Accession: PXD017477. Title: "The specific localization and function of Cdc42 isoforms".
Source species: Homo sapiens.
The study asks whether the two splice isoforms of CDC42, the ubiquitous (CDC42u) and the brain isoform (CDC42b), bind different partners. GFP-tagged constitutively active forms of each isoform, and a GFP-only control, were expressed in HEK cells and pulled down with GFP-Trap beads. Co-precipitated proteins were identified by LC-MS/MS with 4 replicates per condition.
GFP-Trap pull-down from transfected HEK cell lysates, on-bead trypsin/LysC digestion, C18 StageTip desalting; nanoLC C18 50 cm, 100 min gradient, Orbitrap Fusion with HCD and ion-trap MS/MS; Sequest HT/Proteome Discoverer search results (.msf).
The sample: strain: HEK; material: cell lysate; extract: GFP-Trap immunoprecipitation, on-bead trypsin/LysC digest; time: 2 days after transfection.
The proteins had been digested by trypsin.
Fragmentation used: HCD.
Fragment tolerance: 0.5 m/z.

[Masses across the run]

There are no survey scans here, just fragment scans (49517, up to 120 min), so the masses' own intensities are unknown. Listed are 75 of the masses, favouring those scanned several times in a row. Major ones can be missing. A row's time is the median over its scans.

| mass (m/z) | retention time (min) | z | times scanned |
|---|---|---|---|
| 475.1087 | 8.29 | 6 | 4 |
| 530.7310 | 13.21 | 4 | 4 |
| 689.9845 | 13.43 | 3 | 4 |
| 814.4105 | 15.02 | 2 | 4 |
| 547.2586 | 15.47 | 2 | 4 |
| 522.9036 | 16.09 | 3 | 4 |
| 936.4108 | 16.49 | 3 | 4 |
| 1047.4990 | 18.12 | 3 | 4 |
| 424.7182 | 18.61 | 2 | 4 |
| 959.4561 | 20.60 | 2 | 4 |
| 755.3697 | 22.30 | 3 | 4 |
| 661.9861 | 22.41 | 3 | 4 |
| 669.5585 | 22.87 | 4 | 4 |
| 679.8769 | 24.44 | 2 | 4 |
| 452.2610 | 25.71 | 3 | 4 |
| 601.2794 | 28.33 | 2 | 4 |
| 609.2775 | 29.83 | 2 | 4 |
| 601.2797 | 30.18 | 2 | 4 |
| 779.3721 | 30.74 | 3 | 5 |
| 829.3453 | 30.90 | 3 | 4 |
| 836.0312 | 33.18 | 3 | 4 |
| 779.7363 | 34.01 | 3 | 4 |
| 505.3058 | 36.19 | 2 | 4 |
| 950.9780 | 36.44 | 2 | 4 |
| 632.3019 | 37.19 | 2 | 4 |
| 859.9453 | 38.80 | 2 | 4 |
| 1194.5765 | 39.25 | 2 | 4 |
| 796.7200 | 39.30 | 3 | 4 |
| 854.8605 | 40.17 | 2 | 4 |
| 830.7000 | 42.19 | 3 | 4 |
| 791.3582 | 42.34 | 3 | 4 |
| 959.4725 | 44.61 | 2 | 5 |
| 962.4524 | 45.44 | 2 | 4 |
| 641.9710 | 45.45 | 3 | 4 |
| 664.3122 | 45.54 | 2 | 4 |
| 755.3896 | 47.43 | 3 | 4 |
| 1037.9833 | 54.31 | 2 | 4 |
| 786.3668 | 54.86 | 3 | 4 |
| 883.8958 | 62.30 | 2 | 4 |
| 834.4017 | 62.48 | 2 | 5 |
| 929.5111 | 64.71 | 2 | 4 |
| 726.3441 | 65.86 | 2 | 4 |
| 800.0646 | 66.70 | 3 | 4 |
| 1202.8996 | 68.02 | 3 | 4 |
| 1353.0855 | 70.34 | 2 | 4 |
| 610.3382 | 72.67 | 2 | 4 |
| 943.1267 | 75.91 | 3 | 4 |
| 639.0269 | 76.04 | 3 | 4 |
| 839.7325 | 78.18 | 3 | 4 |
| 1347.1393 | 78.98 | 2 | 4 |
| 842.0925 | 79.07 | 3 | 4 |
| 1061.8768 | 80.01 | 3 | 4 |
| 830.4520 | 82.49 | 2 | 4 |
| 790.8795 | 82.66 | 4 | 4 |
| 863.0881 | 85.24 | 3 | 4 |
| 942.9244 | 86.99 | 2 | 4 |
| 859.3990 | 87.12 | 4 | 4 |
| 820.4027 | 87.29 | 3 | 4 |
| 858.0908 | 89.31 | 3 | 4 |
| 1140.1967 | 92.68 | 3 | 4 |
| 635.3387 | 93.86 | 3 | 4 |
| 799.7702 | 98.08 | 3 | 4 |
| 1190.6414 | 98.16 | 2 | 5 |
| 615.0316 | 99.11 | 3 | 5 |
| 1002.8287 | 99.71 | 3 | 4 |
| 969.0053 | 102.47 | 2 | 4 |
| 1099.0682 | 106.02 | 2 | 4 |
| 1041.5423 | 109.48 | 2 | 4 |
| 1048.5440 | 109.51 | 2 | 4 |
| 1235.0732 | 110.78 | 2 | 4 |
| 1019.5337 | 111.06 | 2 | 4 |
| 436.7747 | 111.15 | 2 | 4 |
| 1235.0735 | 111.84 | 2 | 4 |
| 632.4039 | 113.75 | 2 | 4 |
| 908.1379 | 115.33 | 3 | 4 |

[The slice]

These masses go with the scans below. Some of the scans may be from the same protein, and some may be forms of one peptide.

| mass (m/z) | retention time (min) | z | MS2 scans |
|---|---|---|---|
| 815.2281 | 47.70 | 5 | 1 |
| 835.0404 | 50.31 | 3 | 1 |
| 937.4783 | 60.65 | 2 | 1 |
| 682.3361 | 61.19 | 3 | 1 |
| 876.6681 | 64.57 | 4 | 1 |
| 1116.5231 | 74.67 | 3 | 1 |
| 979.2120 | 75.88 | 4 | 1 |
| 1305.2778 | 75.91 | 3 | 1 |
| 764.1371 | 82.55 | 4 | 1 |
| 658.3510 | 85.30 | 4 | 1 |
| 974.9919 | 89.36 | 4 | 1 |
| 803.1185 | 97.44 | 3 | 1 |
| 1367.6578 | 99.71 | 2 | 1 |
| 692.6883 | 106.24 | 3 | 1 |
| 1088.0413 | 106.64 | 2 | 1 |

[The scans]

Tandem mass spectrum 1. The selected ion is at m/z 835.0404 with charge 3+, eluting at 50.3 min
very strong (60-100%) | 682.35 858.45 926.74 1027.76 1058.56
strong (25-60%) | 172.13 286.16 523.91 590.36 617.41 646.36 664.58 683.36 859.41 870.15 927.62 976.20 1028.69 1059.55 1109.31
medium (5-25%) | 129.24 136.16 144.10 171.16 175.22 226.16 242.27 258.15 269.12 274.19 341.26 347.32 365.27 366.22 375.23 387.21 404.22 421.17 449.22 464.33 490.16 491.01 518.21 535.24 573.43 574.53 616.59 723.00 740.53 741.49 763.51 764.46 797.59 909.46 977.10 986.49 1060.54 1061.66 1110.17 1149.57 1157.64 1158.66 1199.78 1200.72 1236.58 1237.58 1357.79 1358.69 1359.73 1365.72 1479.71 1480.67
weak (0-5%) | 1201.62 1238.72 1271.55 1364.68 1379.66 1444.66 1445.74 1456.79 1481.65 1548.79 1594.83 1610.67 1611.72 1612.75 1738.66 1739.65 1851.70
Ion assignments: Imm-Y 136.16, a2 144.10, b2 172.13, y1 175.22, a3 258.15, b3-NH3 269.12, y2 274.19, b3 286.16, b4 449.22, b5-NH3 535.24, y5 646.36, y12²⁺ 740.53, y7 858.45, y7 M+1 859.41, y14²⁺ 870.15, y15²⁺ 926.74, y16²⁺ 976.20, y8 986.49, y17²⁺ 1027.76, y18²⁺ 1109.31, y9 1149.57, y10 1236.58, y10 M+1 1237.58, y11 1364.68, y12 1479.71, y12 M+1 1480.67, y13 1610.67, y13 M+1 1611.72, y14 1738.66, y14 M+1 1739.65, y15 1851.70
Putative peptide: NGNYCVLQMDQSYKPDENEVR isolated at M+1
Confidence: highly likely

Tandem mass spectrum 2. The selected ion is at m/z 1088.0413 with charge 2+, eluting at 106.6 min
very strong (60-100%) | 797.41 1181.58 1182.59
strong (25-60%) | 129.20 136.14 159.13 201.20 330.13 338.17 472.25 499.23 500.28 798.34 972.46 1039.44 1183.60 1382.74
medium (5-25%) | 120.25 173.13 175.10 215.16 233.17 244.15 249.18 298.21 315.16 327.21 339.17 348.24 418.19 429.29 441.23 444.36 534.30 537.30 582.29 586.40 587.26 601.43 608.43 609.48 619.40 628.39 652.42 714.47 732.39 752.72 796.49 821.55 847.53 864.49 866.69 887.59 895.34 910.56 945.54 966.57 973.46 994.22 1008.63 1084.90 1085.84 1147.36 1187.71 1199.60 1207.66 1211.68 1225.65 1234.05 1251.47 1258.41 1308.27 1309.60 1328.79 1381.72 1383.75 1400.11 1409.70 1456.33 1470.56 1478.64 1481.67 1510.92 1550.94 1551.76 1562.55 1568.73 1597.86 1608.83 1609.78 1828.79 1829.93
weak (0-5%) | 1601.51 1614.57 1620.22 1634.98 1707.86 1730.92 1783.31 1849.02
Ion assignments: Imm-Y 136.14, a2 173.13, y1 175.10, b2 201.20, b3-H2O 330.13, y2 338.17, b3 348.24, b5 608.43, a9 966.57, y10 1181.58, y12 1381.72, b13 1409.70, b14-H2O 1478.64, y14-NH3 1550.94, y14-NH3 M+1 1551.76, b15 1609.78, y15 1730.92
Putative peptide: SIFPYSVSLPQSCSILDYR
Confidence: highly likely

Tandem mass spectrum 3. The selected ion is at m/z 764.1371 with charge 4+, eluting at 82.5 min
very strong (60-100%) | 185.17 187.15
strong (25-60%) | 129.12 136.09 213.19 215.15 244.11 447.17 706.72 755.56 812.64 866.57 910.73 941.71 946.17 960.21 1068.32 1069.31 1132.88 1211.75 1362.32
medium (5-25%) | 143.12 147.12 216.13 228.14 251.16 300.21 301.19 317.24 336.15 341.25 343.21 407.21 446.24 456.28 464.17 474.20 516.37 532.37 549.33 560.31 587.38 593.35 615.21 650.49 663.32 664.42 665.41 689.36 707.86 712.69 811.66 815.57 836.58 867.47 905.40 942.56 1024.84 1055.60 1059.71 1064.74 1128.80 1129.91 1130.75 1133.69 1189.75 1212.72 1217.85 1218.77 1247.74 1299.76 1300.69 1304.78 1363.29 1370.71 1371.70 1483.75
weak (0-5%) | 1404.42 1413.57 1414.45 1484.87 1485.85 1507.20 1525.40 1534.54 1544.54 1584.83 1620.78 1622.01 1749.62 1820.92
Ion assignments: y1-H2O 129.12, Imm-Y 136.09, y1 147.12, a2 185.17, b2 213.19, y3-NH3 300.21, y3 317.24, b3 341.25, y4 446.24, b4 456.28, y5 593.35, y12²⁺ 650.49, y6 664.42, y20³⁺ 712.69, y21³⁺ 755.56, y17²⁺ 910.73, y18²⁺ 960.21, y19²⁺ 1024.84, b20-H2O²⁺ 1064.74, y20²⁺ 1068.32, y21²⁺ 1132.88, y23²⁺ 1217.85, y12 1299.76, y12 M+1 1300.69, y13 1370.71, y13 M+1 1371.70, b13-H2O 1414.45, y14 1483.75, y14 M+1 1484.87, y15 1620.78
Putative peptide: LVQDYGLESEVAQHLAATYGDKAFEVAK isolated at M+1
Confidence: more likely than not

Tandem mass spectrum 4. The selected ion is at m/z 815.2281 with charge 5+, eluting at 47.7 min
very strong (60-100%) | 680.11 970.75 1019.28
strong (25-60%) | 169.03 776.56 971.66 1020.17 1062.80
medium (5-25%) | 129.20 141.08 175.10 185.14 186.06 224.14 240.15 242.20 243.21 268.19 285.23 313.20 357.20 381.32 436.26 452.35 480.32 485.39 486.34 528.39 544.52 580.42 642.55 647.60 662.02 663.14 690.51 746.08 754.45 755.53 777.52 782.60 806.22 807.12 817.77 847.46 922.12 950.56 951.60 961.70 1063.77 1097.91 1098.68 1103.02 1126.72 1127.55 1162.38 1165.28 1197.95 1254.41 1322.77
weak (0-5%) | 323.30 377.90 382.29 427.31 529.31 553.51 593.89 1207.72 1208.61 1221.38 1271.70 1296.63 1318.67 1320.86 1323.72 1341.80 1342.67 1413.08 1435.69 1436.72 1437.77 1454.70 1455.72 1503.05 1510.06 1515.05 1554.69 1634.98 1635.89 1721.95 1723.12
Ion assignments: y1-H2O 129.20, b3-H2O 224.14, b3 242.20, y2-H2O or a4 285.23, b4 313.20, y6²⁺ 377.90, y7²⁺ 427.31, y4 528.39, y4 M+1 529.31, b7 580.42, y6 754.45, y6 M+1 755.53, y17²⁺ 922.12, y8 950.56, y8 M+1 951.60, y18²⁺ 970.75, y19²⁺ 1019.28, y20²⁺ 1062.80, y31³⁺ 1103.02, y32³⁺ 1126.72, y22²⁺ 1162.38, y10 1207.72, y10 M+1 1208.61, b17 1634.98, b17 M+1 1635.89
Putative peptide: GSPAPAVLAEEARAEGQLQASPPGAAEGHLEKPVPEPQRK isolated at M+2
Confidence: almost certain

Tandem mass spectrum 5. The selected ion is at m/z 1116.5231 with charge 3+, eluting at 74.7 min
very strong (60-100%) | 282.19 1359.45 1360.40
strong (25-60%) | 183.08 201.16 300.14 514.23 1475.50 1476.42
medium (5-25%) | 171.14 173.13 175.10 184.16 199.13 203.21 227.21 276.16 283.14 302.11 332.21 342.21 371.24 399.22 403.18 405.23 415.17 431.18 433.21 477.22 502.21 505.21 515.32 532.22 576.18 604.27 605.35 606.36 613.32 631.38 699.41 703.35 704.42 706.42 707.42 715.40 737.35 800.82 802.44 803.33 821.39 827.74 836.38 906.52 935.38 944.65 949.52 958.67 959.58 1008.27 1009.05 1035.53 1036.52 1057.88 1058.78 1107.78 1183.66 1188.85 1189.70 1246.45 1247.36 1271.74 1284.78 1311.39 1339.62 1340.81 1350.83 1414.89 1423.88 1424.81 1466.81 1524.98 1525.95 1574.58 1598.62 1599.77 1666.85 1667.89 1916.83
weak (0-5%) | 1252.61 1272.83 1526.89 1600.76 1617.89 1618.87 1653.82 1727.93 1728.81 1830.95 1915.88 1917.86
Ion assignments: a2 173.13, y1 175.10, b2-H2O 183.08, b2 201.16, y3²⁺ 203.21, y2 276.16, b3-H2O 282.19, b3 300.14, a4 371.24, b4 399.22, y3 405.23, b5 502.21, b6-H2O 613.32, b6 631.38, y6 706.42, y6 M+1 707.42, y7 821.39, y8 949.52, y17²⁺ 958.67, y18²⁺ 1008.27, y9 1036.52, y19²⁺ 1057.88, y21²⁺ 1188.85, y22²⁺ 1246.45, y11 1252.61, y12 1339.62, y12 M+1 1340.81, y24²⁺ 1359.45, y25²⁺ 1423.88, y26²⁺ 1475.50, y27²⁺ 1524.98, y28²⁺ 1574.58, y14 1598.62, y14 M+1 1599.77, y15 1727.93, y15 M+1 1728.81, y17 1915.88
Putative peptide: VTVVCEPEDYVVVSTEMQSSESKDTSLETR
Confidence: highly likely

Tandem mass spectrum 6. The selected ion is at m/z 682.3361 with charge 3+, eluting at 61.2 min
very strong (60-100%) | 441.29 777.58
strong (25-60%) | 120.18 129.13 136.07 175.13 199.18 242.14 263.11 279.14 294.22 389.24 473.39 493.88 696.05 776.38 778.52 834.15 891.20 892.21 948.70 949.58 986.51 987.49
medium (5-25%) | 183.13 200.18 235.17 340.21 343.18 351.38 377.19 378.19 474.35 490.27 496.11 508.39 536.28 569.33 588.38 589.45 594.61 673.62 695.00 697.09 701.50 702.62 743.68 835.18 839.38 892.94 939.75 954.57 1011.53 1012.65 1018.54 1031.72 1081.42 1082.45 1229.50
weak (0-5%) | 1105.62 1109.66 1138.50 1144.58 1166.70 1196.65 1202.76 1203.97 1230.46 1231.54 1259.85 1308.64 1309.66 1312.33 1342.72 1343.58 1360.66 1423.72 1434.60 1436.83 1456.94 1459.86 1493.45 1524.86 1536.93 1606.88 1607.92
Ion assignments: Imm-F 120.18, Imm-Y 136.07, y1 175.13, a2 235.17, b2 263.11, y6²⁺ 351.38, b3 377.19, y4 473.39, y4 M+1 474.35, b4 490.27, b8²⁺ 508.39, y5 588.38, y6 701.50, y15²⁺ 892.21, b9 1144.58
Putative peptide: FDNLYCCRESILDGLKR
Confidence: highly likely

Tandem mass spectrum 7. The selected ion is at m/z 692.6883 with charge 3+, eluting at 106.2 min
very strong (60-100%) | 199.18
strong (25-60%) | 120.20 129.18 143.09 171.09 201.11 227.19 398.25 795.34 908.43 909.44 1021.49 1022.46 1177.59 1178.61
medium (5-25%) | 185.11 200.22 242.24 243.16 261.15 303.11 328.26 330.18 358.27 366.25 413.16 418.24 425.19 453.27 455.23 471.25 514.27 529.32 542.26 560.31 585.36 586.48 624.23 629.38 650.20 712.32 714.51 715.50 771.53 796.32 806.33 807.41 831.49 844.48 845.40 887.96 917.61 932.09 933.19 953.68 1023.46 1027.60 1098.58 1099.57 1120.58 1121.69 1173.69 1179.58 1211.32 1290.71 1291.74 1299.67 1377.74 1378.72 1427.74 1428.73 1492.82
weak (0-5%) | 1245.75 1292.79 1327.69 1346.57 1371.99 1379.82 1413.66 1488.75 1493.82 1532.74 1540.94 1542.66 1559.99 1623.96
Ion assignments: y1-H2O 129.18, a2 199.18, b2 227.19, y2 261.15, a3 328.26, y3 398.25, b4-H2O 453.27, b4 471.25, y4 529.32, y6 795.34, y6 M+1 796.32, y7 908.43, y8 1021.49, y8 M+1 1022.46, a10 1027.60, y9 1120.58, y9 M+1 1121.69, y10 1177.59, y11 1290.71, y12 1377.74, y12 M+1 1378.72, y13 1492.82, y13 M+1 1493.82
Putative peptide: ILEDLDSLGVLICYMHNK
Confidence: highly likely

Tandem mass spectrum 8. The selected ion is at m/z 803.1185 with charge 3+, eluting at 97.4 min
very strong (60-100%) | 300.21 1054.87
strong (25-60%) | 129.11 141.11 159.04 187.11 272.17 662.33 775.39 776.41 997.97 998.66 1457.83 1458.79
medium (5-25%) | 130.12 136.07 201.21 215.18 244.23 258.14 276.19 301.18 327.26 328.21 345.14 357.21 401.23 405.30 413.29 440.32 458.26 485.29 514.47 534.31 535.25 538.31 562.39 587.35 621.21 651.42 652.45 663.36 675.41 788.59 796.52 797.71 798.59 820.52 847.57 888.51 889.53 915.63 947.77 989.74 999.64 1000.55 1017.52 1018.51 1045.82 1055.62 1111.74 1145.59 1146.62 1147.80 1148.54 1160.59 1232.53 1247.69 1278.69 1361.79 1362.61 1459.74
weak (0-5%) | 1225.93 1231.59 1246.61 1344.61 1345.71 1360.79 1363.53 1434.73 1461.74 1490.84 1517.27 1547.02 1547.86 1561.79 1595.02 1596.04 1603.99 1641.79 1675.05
Ion assignments: y1-H2O 129.11, Imm-W 159.04, a2 272.17, b2 300.21, b3 413.29, b4 514.47, y5 562.39, y6 675.41, y7 788.59, y15²⁺ 847.57, y17²⁺ 947.77, y18²⁺ 997.97, y9 998.66, y9 M+1 999.64, y19-H2O²⁺ 1045.82, y19²⁺ 1054.87, y20²⁺ 1147.80, y11 1246.61, y12 1360.79, y13 1457.83, y13 M+1 1458.79, y14 1595.02, y14 M+1 1596.04
Putative peptide: LWLTAEVHPNFTPILLQSSLK
Confidence: almost certain

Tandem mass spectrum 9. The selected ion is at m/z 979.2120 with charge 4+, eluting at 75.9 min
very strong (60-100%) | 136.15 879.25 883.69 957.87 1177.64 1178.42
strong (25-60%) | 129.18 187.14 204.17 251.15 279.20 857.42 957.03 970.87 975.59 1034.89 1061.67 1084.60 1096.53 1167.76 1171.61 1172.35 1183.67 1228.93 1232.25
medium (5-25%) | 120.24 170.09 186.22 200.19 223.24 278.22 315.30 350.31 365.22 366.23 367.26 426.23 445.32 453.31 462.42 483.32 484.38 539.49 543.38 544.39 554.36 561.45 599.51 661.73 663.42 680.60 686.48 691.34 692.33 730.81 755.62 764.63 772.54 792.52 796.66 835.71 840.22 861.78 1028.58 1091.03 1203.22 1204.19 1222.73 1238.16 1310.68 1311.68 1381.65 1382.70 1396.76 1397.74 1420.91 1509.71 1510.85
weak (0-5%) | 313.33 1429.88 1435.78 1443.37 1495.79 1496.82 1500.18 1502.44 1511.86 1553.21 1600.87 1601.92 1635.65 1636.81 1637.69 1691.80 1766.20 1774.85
Ion assignments: Imm-F 120.24, Imm-Y 136.15, y2-H2O 186.22, y2-NH3 187.14, y2 204.17, a2 251.15, b2 279.20, y3-NH3 350.31, y3 367.26, b3 426.23, b4 483.32, b5 554.36, b10²⁺ 599.51, b6 691.34, b6 M+1 692.33, b19³⁺ 730.81, b13²⁺ 755.62, b7 792.52, b9 1084.60, b30³⁺ 1096.53, b33³⁺ 1183.67, b11 1310.68, b11 M+1 1311.68, b12 1381.65, b12 M+1 1382.70, b25²⁺ 1443.37, b13 1509.71, y15 1510.85, y15 M+1 1511.86
Putative peptide: DYFGAHTYELLAKPGQFIHTNWTGHGGTVSSSSYNA
Confidence: almost certain

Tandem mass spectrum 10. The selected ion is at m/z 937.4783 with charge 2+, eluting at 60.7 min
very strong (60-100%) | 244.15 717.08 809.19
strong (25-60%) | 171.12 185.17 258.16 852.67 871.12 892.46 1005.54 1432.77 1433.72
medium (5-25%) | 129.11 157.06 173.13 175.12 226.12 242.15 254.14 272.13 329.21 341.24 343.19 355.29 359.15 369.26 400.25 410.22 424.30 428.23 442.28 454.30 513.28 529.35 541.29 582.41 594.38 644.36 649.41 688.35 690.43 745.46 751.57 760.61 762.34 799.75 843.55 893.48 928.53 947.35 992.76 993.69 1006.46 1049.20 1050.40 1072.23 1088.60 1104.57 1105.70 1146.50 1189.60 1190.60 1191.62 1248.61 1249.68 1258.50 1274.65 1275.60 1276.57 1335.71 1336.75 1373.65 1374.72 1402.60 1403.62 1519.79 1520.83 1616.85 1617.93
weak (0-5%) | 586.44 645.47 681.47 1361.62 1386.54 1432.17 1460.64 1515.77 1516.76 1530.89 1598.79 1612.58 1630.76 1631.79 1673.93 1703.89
Ion assignments: y1-H2O 129.11, b2 171.12, y2-H2O 226.12, y2 244.15, b3 258.16, y3 343.19, b4 355.29, y4 400.25, b5-H2O 424.30, b5 442.28, y5 529.35, y6 644.36, y6 M+1 645.47, y14²⁺ 717.08, y7 745.46, y15-H2O²⁺ 751.57, y15²⁺ 760.61, y16²⁺ 809.19, y17-H2O²⁺ 843.55, y17²⁺ 852.67, y8 892.46, y8 M+1 893.48, precursor-H2O²⁺ 928.53, y9 1005.54, y9 M+1 1006.46, y10 1104.57, y11 1191.62, y12 1248.61, y12 M+1 1249.68, y13 1335.71, y13 M+1 1336.75, y14 1432.77, y14 M+1 1433.72, y15 1519.79, y15 M+1 1520.83, y16-H2O 1598.79, y16 1616.85, b17 1630.76, b17 M+1 1631.79, y17 1703.89
Putative peptide: VASPSPSGSVLFTDEGVPK
Confidence: almost certain

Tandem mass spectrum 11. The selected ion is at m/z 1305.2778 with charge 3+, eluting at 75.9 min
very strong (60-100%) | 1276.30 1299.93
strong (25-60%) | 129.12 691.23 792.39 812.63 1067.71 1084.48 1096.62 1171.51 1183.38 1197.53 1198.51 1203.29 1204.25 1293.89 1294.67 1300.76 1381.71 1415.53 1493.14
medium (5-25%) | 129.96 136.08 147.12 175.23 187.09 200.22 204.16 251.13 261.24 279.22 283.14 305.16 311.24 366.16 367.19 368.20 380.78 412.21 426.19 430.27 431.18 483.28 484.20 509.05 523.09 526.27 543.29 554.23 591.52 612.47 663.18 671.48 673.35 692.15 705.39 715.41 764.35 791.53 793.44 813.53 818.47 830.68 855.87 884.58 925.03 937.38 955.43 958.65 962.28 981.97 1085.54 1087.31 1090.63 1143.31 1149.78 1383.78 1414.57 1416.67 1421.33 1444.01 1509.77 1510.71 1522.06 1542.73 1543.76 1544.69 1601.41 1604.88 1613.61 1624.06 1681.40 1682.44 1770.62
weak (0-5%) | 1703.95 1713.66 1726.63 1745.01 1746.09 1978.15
Same neutral mass as scan 9, at another charge and at about the same time. The peaks in common include scan 9's b7, b9, b12, b13, b33³⁺, y2, y3 and y15.
Ion assignments: Imm-Y 136.08, y2-NH3 187.09, y2 204.16, a2 251.13, b2-H2O 261.24, b2 279.22, y3 367.19, b3 426.19, b4 483.28, a5 526.27, b5 554.23, y13²⁺ 612.47, b6-H2O 673.35, b6 691.23, b6 M+1 692.15, y7 715.41, b7 792.39, b7 M+1 793.44, b8-H2O 937.38, b8 955.43, b9 1084.48, b9 M+1 1085.54, b33³⁺ 1183.38, b10 1197.53, y23²⁺ 1203.29, y25-H2O²⁺ 1293.89, b12 1381.71, b13 1509.77, y15 1510.71, y33²⁺ 1745.01
Putative peptide: DYFGAHTYELLAKPGQFIHTNWTGHGGTVSSSSYNA
Confidence: almost certain

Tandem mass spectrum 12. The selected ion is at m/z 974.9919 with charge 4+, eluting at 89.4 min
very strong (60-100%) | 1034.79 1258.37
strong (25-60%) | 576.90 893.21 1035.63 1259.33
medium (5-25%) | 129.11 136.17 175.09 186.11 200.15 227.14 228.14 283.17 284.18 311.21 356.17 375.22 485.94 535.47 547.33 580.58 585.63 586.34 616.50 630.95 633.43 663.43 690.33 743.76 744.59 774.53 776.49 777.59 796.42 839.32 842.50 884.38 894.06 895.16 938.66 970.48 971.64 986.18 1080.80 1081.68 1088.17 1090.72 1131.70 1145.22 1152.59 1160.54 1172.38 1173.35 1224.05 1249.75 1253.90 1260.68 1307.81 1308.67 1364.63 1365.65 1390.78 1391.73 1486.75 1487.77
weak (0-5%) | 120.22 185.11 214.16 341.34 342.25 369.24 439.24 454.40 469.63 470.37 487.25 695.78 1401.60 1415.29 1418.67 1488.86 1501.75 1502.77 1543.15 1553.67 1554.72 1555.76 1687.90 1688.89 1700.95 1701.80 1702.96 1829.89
Ion assignments: Imm-F 120.22, Imm-Y 136.17, y1 175.09, a2 200.15, b2 228.14, b3 341.34, b4 454.40, y18³⁺ 690.33, b13²⁺ 777.59, y15²⁺ 893.21, y7 938.66, precursor-H2O⁴⁺ 970.48, y17²⁺ 986.18, y18²⁺ 1034.79, b10 1160.54, y20²⁺ 1172.38, y21²⁺ 1253.90, b24²⁺ 1364.63, b12 1390.78, b12 M+1 1391.73, b13 1553.67, y14 1687.90, y14 M+1 1688.89, b14 1700.95, b14 M+1 1701.80
Putative peptide: LNLLQSHPQEVMYFQPGEPFGSVEDDHIPFLRR isolated at M+1
Confidence: highly likely

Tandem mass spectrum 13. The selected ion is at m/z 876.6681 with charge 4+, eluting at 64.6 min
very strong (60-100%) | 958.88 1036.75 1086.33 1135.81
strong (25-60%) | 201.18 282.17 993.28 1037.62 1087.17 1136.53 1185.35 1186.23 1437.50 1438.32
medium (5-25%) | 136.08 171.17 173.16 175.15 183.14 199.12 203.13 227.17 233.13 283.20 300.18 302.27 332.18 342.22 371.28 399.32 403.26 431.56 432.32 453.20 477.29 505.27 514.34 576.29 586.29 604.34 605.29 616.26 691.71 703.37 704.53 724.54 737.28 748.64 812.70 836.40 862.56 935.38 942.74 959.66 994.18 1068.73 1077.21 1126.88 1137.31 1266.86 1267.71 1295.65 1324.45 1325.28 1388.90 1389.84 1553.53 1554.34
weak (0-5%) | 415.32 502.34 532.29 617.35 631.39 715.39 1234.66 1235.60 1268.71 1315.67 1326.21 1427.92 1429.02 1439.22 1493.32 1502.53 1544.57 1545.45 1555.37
Relative to scan 5, the neutral mass is about 156.10 Da heavier. The peaks in common include scan 5's b2, b3, b4, b5, b6 and y1. Shifted by that mass, divided by the ion's charge: scan 5's y6 to 862.56 (y7 here), y17²⁺ to 1036.75 (y18²⁺ here), y18²⁺ to 1086.33 (y19²⁺ here), y21²⁺ to 1266.86 (y22²⁺ here), y22²⁺ to 1324.45 (y23²⁺ here).
Ion assignments: Imm-Y 136.08, a2 173.16, y1 175.15, b2-H2O 183.14, b2 201.18, b3-H2O 282.17, b3 300.18, a4 371.28, b4 399.32, y3-NH3 415.32, b5 502.34, b6 631.39, y19³⁺ 724.54, y13²⁺ 748.64, y14²⁺ 812.70, y7 862.56, y16²⁺ 942.74, y25³⁺ 958.88, y17²⁺ 993.28, y18²⁺ 1036.75, y19²⁺ 1086.33, y20²⁺ or y30³⁺ 1135.81, y21²⁺ 1185.35, b11 1234.66, y22²⁺ 1266.86, y23²⁺ 1324.45, y24²⁺ 1388.90, y25²⁺ 1437.50, y27²⁺ 1553.53
Putative peptide: VTVVCEPEDYVVVSTEMQSSESKDTSLETRR
Confidence: highly likely

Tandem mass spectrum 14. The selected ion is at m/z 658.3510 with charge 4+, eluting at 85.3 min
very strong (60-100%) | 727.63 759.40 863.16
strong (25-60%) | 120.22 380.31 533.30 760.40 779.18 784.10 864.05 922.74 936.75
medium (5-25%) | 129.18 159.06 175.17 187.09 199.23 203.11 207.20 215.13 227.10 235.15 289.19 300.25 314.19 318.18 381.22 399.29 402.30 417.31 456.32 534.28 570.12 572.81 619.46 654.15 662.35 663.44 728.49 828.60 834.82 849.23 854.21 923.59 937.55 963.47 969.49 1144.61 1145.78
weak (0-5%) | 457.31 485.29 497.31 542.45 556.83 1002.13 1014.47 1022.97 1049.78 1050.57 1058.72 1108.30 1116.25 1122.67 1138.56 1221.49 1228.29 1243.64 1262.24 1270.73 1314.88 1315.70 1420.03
Ion assignments: Imm-F 120.22, y1 175.17, y2-NH3 215.13, y3 289.19, y7²⁺ 380.31, y4 402.30, b4 456.32, y5 533.30, y5 M+1 534.28, b16³⁺ 556.83, b11²⁺ 570.12, b12²⁺ 619.46, y6 662.35, b14²⁺ 727.63, y7 759.40, y7 M+1 760.40, b15²⁺ 784.10, b16²⁺ 834.82, b17-H2O²⁺ or y24³⁺ 854.21, b17²⁺ 863.16, b18²⁺ 936.75, y9 963.47, b20²⁺ 1049.78, b11 1138.56
Putative peptide: ALRDAGLAVRDVSELTGFPEMLGGR
Confidence: almost certain

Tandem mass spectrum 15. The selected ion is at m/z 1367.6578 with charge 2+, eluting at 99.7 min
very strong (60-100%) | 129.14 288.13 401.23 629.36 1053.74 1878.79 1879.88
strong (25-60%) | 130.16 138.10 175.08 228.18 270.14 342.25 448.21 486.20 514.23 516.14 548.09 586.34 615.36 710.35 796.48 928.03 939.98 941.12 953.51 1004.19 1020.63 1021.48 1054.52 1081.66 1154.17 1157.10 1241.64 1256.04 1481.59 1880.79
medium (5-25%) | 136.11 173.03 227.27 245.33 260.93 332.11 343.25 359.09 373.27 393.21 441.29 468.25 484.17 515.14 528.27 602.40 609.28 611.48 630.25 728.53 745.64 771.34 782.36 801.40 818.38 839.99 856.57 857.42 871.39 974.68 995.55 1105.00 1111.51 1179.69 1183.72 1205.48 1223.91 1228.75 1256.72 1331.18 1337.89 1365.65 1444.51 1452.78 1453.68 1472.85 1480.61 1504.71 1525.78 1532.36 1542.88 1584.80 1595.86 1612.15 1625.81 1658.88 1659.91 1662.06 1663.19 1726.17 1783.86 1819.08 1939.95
Ion assignments: y1 or b2 175.08, b3-H2O 270.14, b3 288.13, y3-H2O 359.09, a4 373.27, b4 401.23, y4 448.21, b5 514.23, b6 629.36, b6 M+1 630.25, b7-H2O 710.35, b7 728.53, y7-NH3 801.40, y7 818.38, b8 856.57, y8-H2O 871.39, y16²⁺ 939.98, b9 953.51, y17²⁺ 1004.19, y9 1020.63, y18²⁺ 1053.74, b21²⁺ 1179.69, y12 1365.65, y13 1480.61, y16 1878.79, y16 M+1 1879.88
Putative peptide: SSILLDVKPWDDETDMAQLEACVR
Confidence: highly likely

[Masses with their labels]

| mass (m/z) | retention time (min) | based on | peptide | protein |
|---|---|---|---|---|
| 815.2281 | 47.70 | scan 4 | GSPAPAVLAEEARAEGQLQASPPGAAEGHLEKPVPEPQRK isolated at M+2 | NDUFV3 |
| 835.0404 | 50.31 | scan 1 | NGNYCVLQMDQSYKPDENEVR isolated at M+1 | ATIC |
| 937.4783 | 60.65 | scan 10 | VASPSPSGSVLFTDEGVPK | NDUFV3 |
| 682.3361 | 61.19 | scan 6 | FDNLYCCRESILDGLKR | AHCYL1 (or a close relative) |
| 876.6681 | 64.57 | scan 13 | VTVVCEPEDYVVVSTEMQSSESKDTSLETRR | ATIC |
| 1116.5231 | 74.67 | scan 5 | VTVVCEPEDYVVVSTEMQSSESKDTSLETR | ATIC |
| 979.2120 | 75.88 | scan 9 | DYFGAHTYELLAKPGQFIHTNWTGHGGTVSSSSYNA | PGD |
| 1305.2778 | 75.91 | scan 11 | DYFGAHTYELLAKPGQFIHTNWTGHGGTVSSSSYNA | PGD |
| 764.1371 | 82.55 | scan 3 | LVQDYGLESEVAQHLAATYGDKAFEVAK isolated at M+1 (uncertain) | GPD2, if the peptide is right |
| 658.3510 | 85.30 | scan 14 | ALRDAGLAVRDVSELTGFPEMLGGR | ATIC |
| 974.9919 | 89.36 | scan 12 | LNLLQSHPQEVMYFQPGEPFGSVEDDHIPFLRR isolated at M+1 | QPCTL |
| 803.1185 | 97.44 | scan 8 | LWLTAEVHPNFTPILLQSSLK | DYNC2H1 |
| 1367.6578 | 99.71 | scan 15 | SSILLDVKPWDDETDMAQLEACVR | EEF1D |
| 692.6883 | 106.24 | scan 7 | ILEDLDSLGVLICYMHNK | ACOT9 |
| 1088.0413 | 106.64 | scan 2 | SIFPYSVSLPQSCSILDYR | DYNC2H1 |

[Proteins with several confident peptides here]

- Scans 1, 5, 13 and 14: 4 peptides of Bifunctional purine biosynthesis protein ATIC (ATIC, P31939). These scans cover residues 40-64, 142-172 and 359-379 of its 592 residues.
- Scans 2 and 8: 2 peptides of Cytoplasmic dynein 2 heavy chain 1 (DYNC2H1, Q8NCM8). These scans cover residues 3807-3827 and 3963-3981 of its 4307 residues.
- Scans 4 and 10: 2 peptides of Isoform 2 of NADH dehydrogenase [ubiquinone] flavoprotein 3, mitochondrial (NDUFV3, P56181-2). These scans cover residues 96-114 and 305-344 of its 473 residues.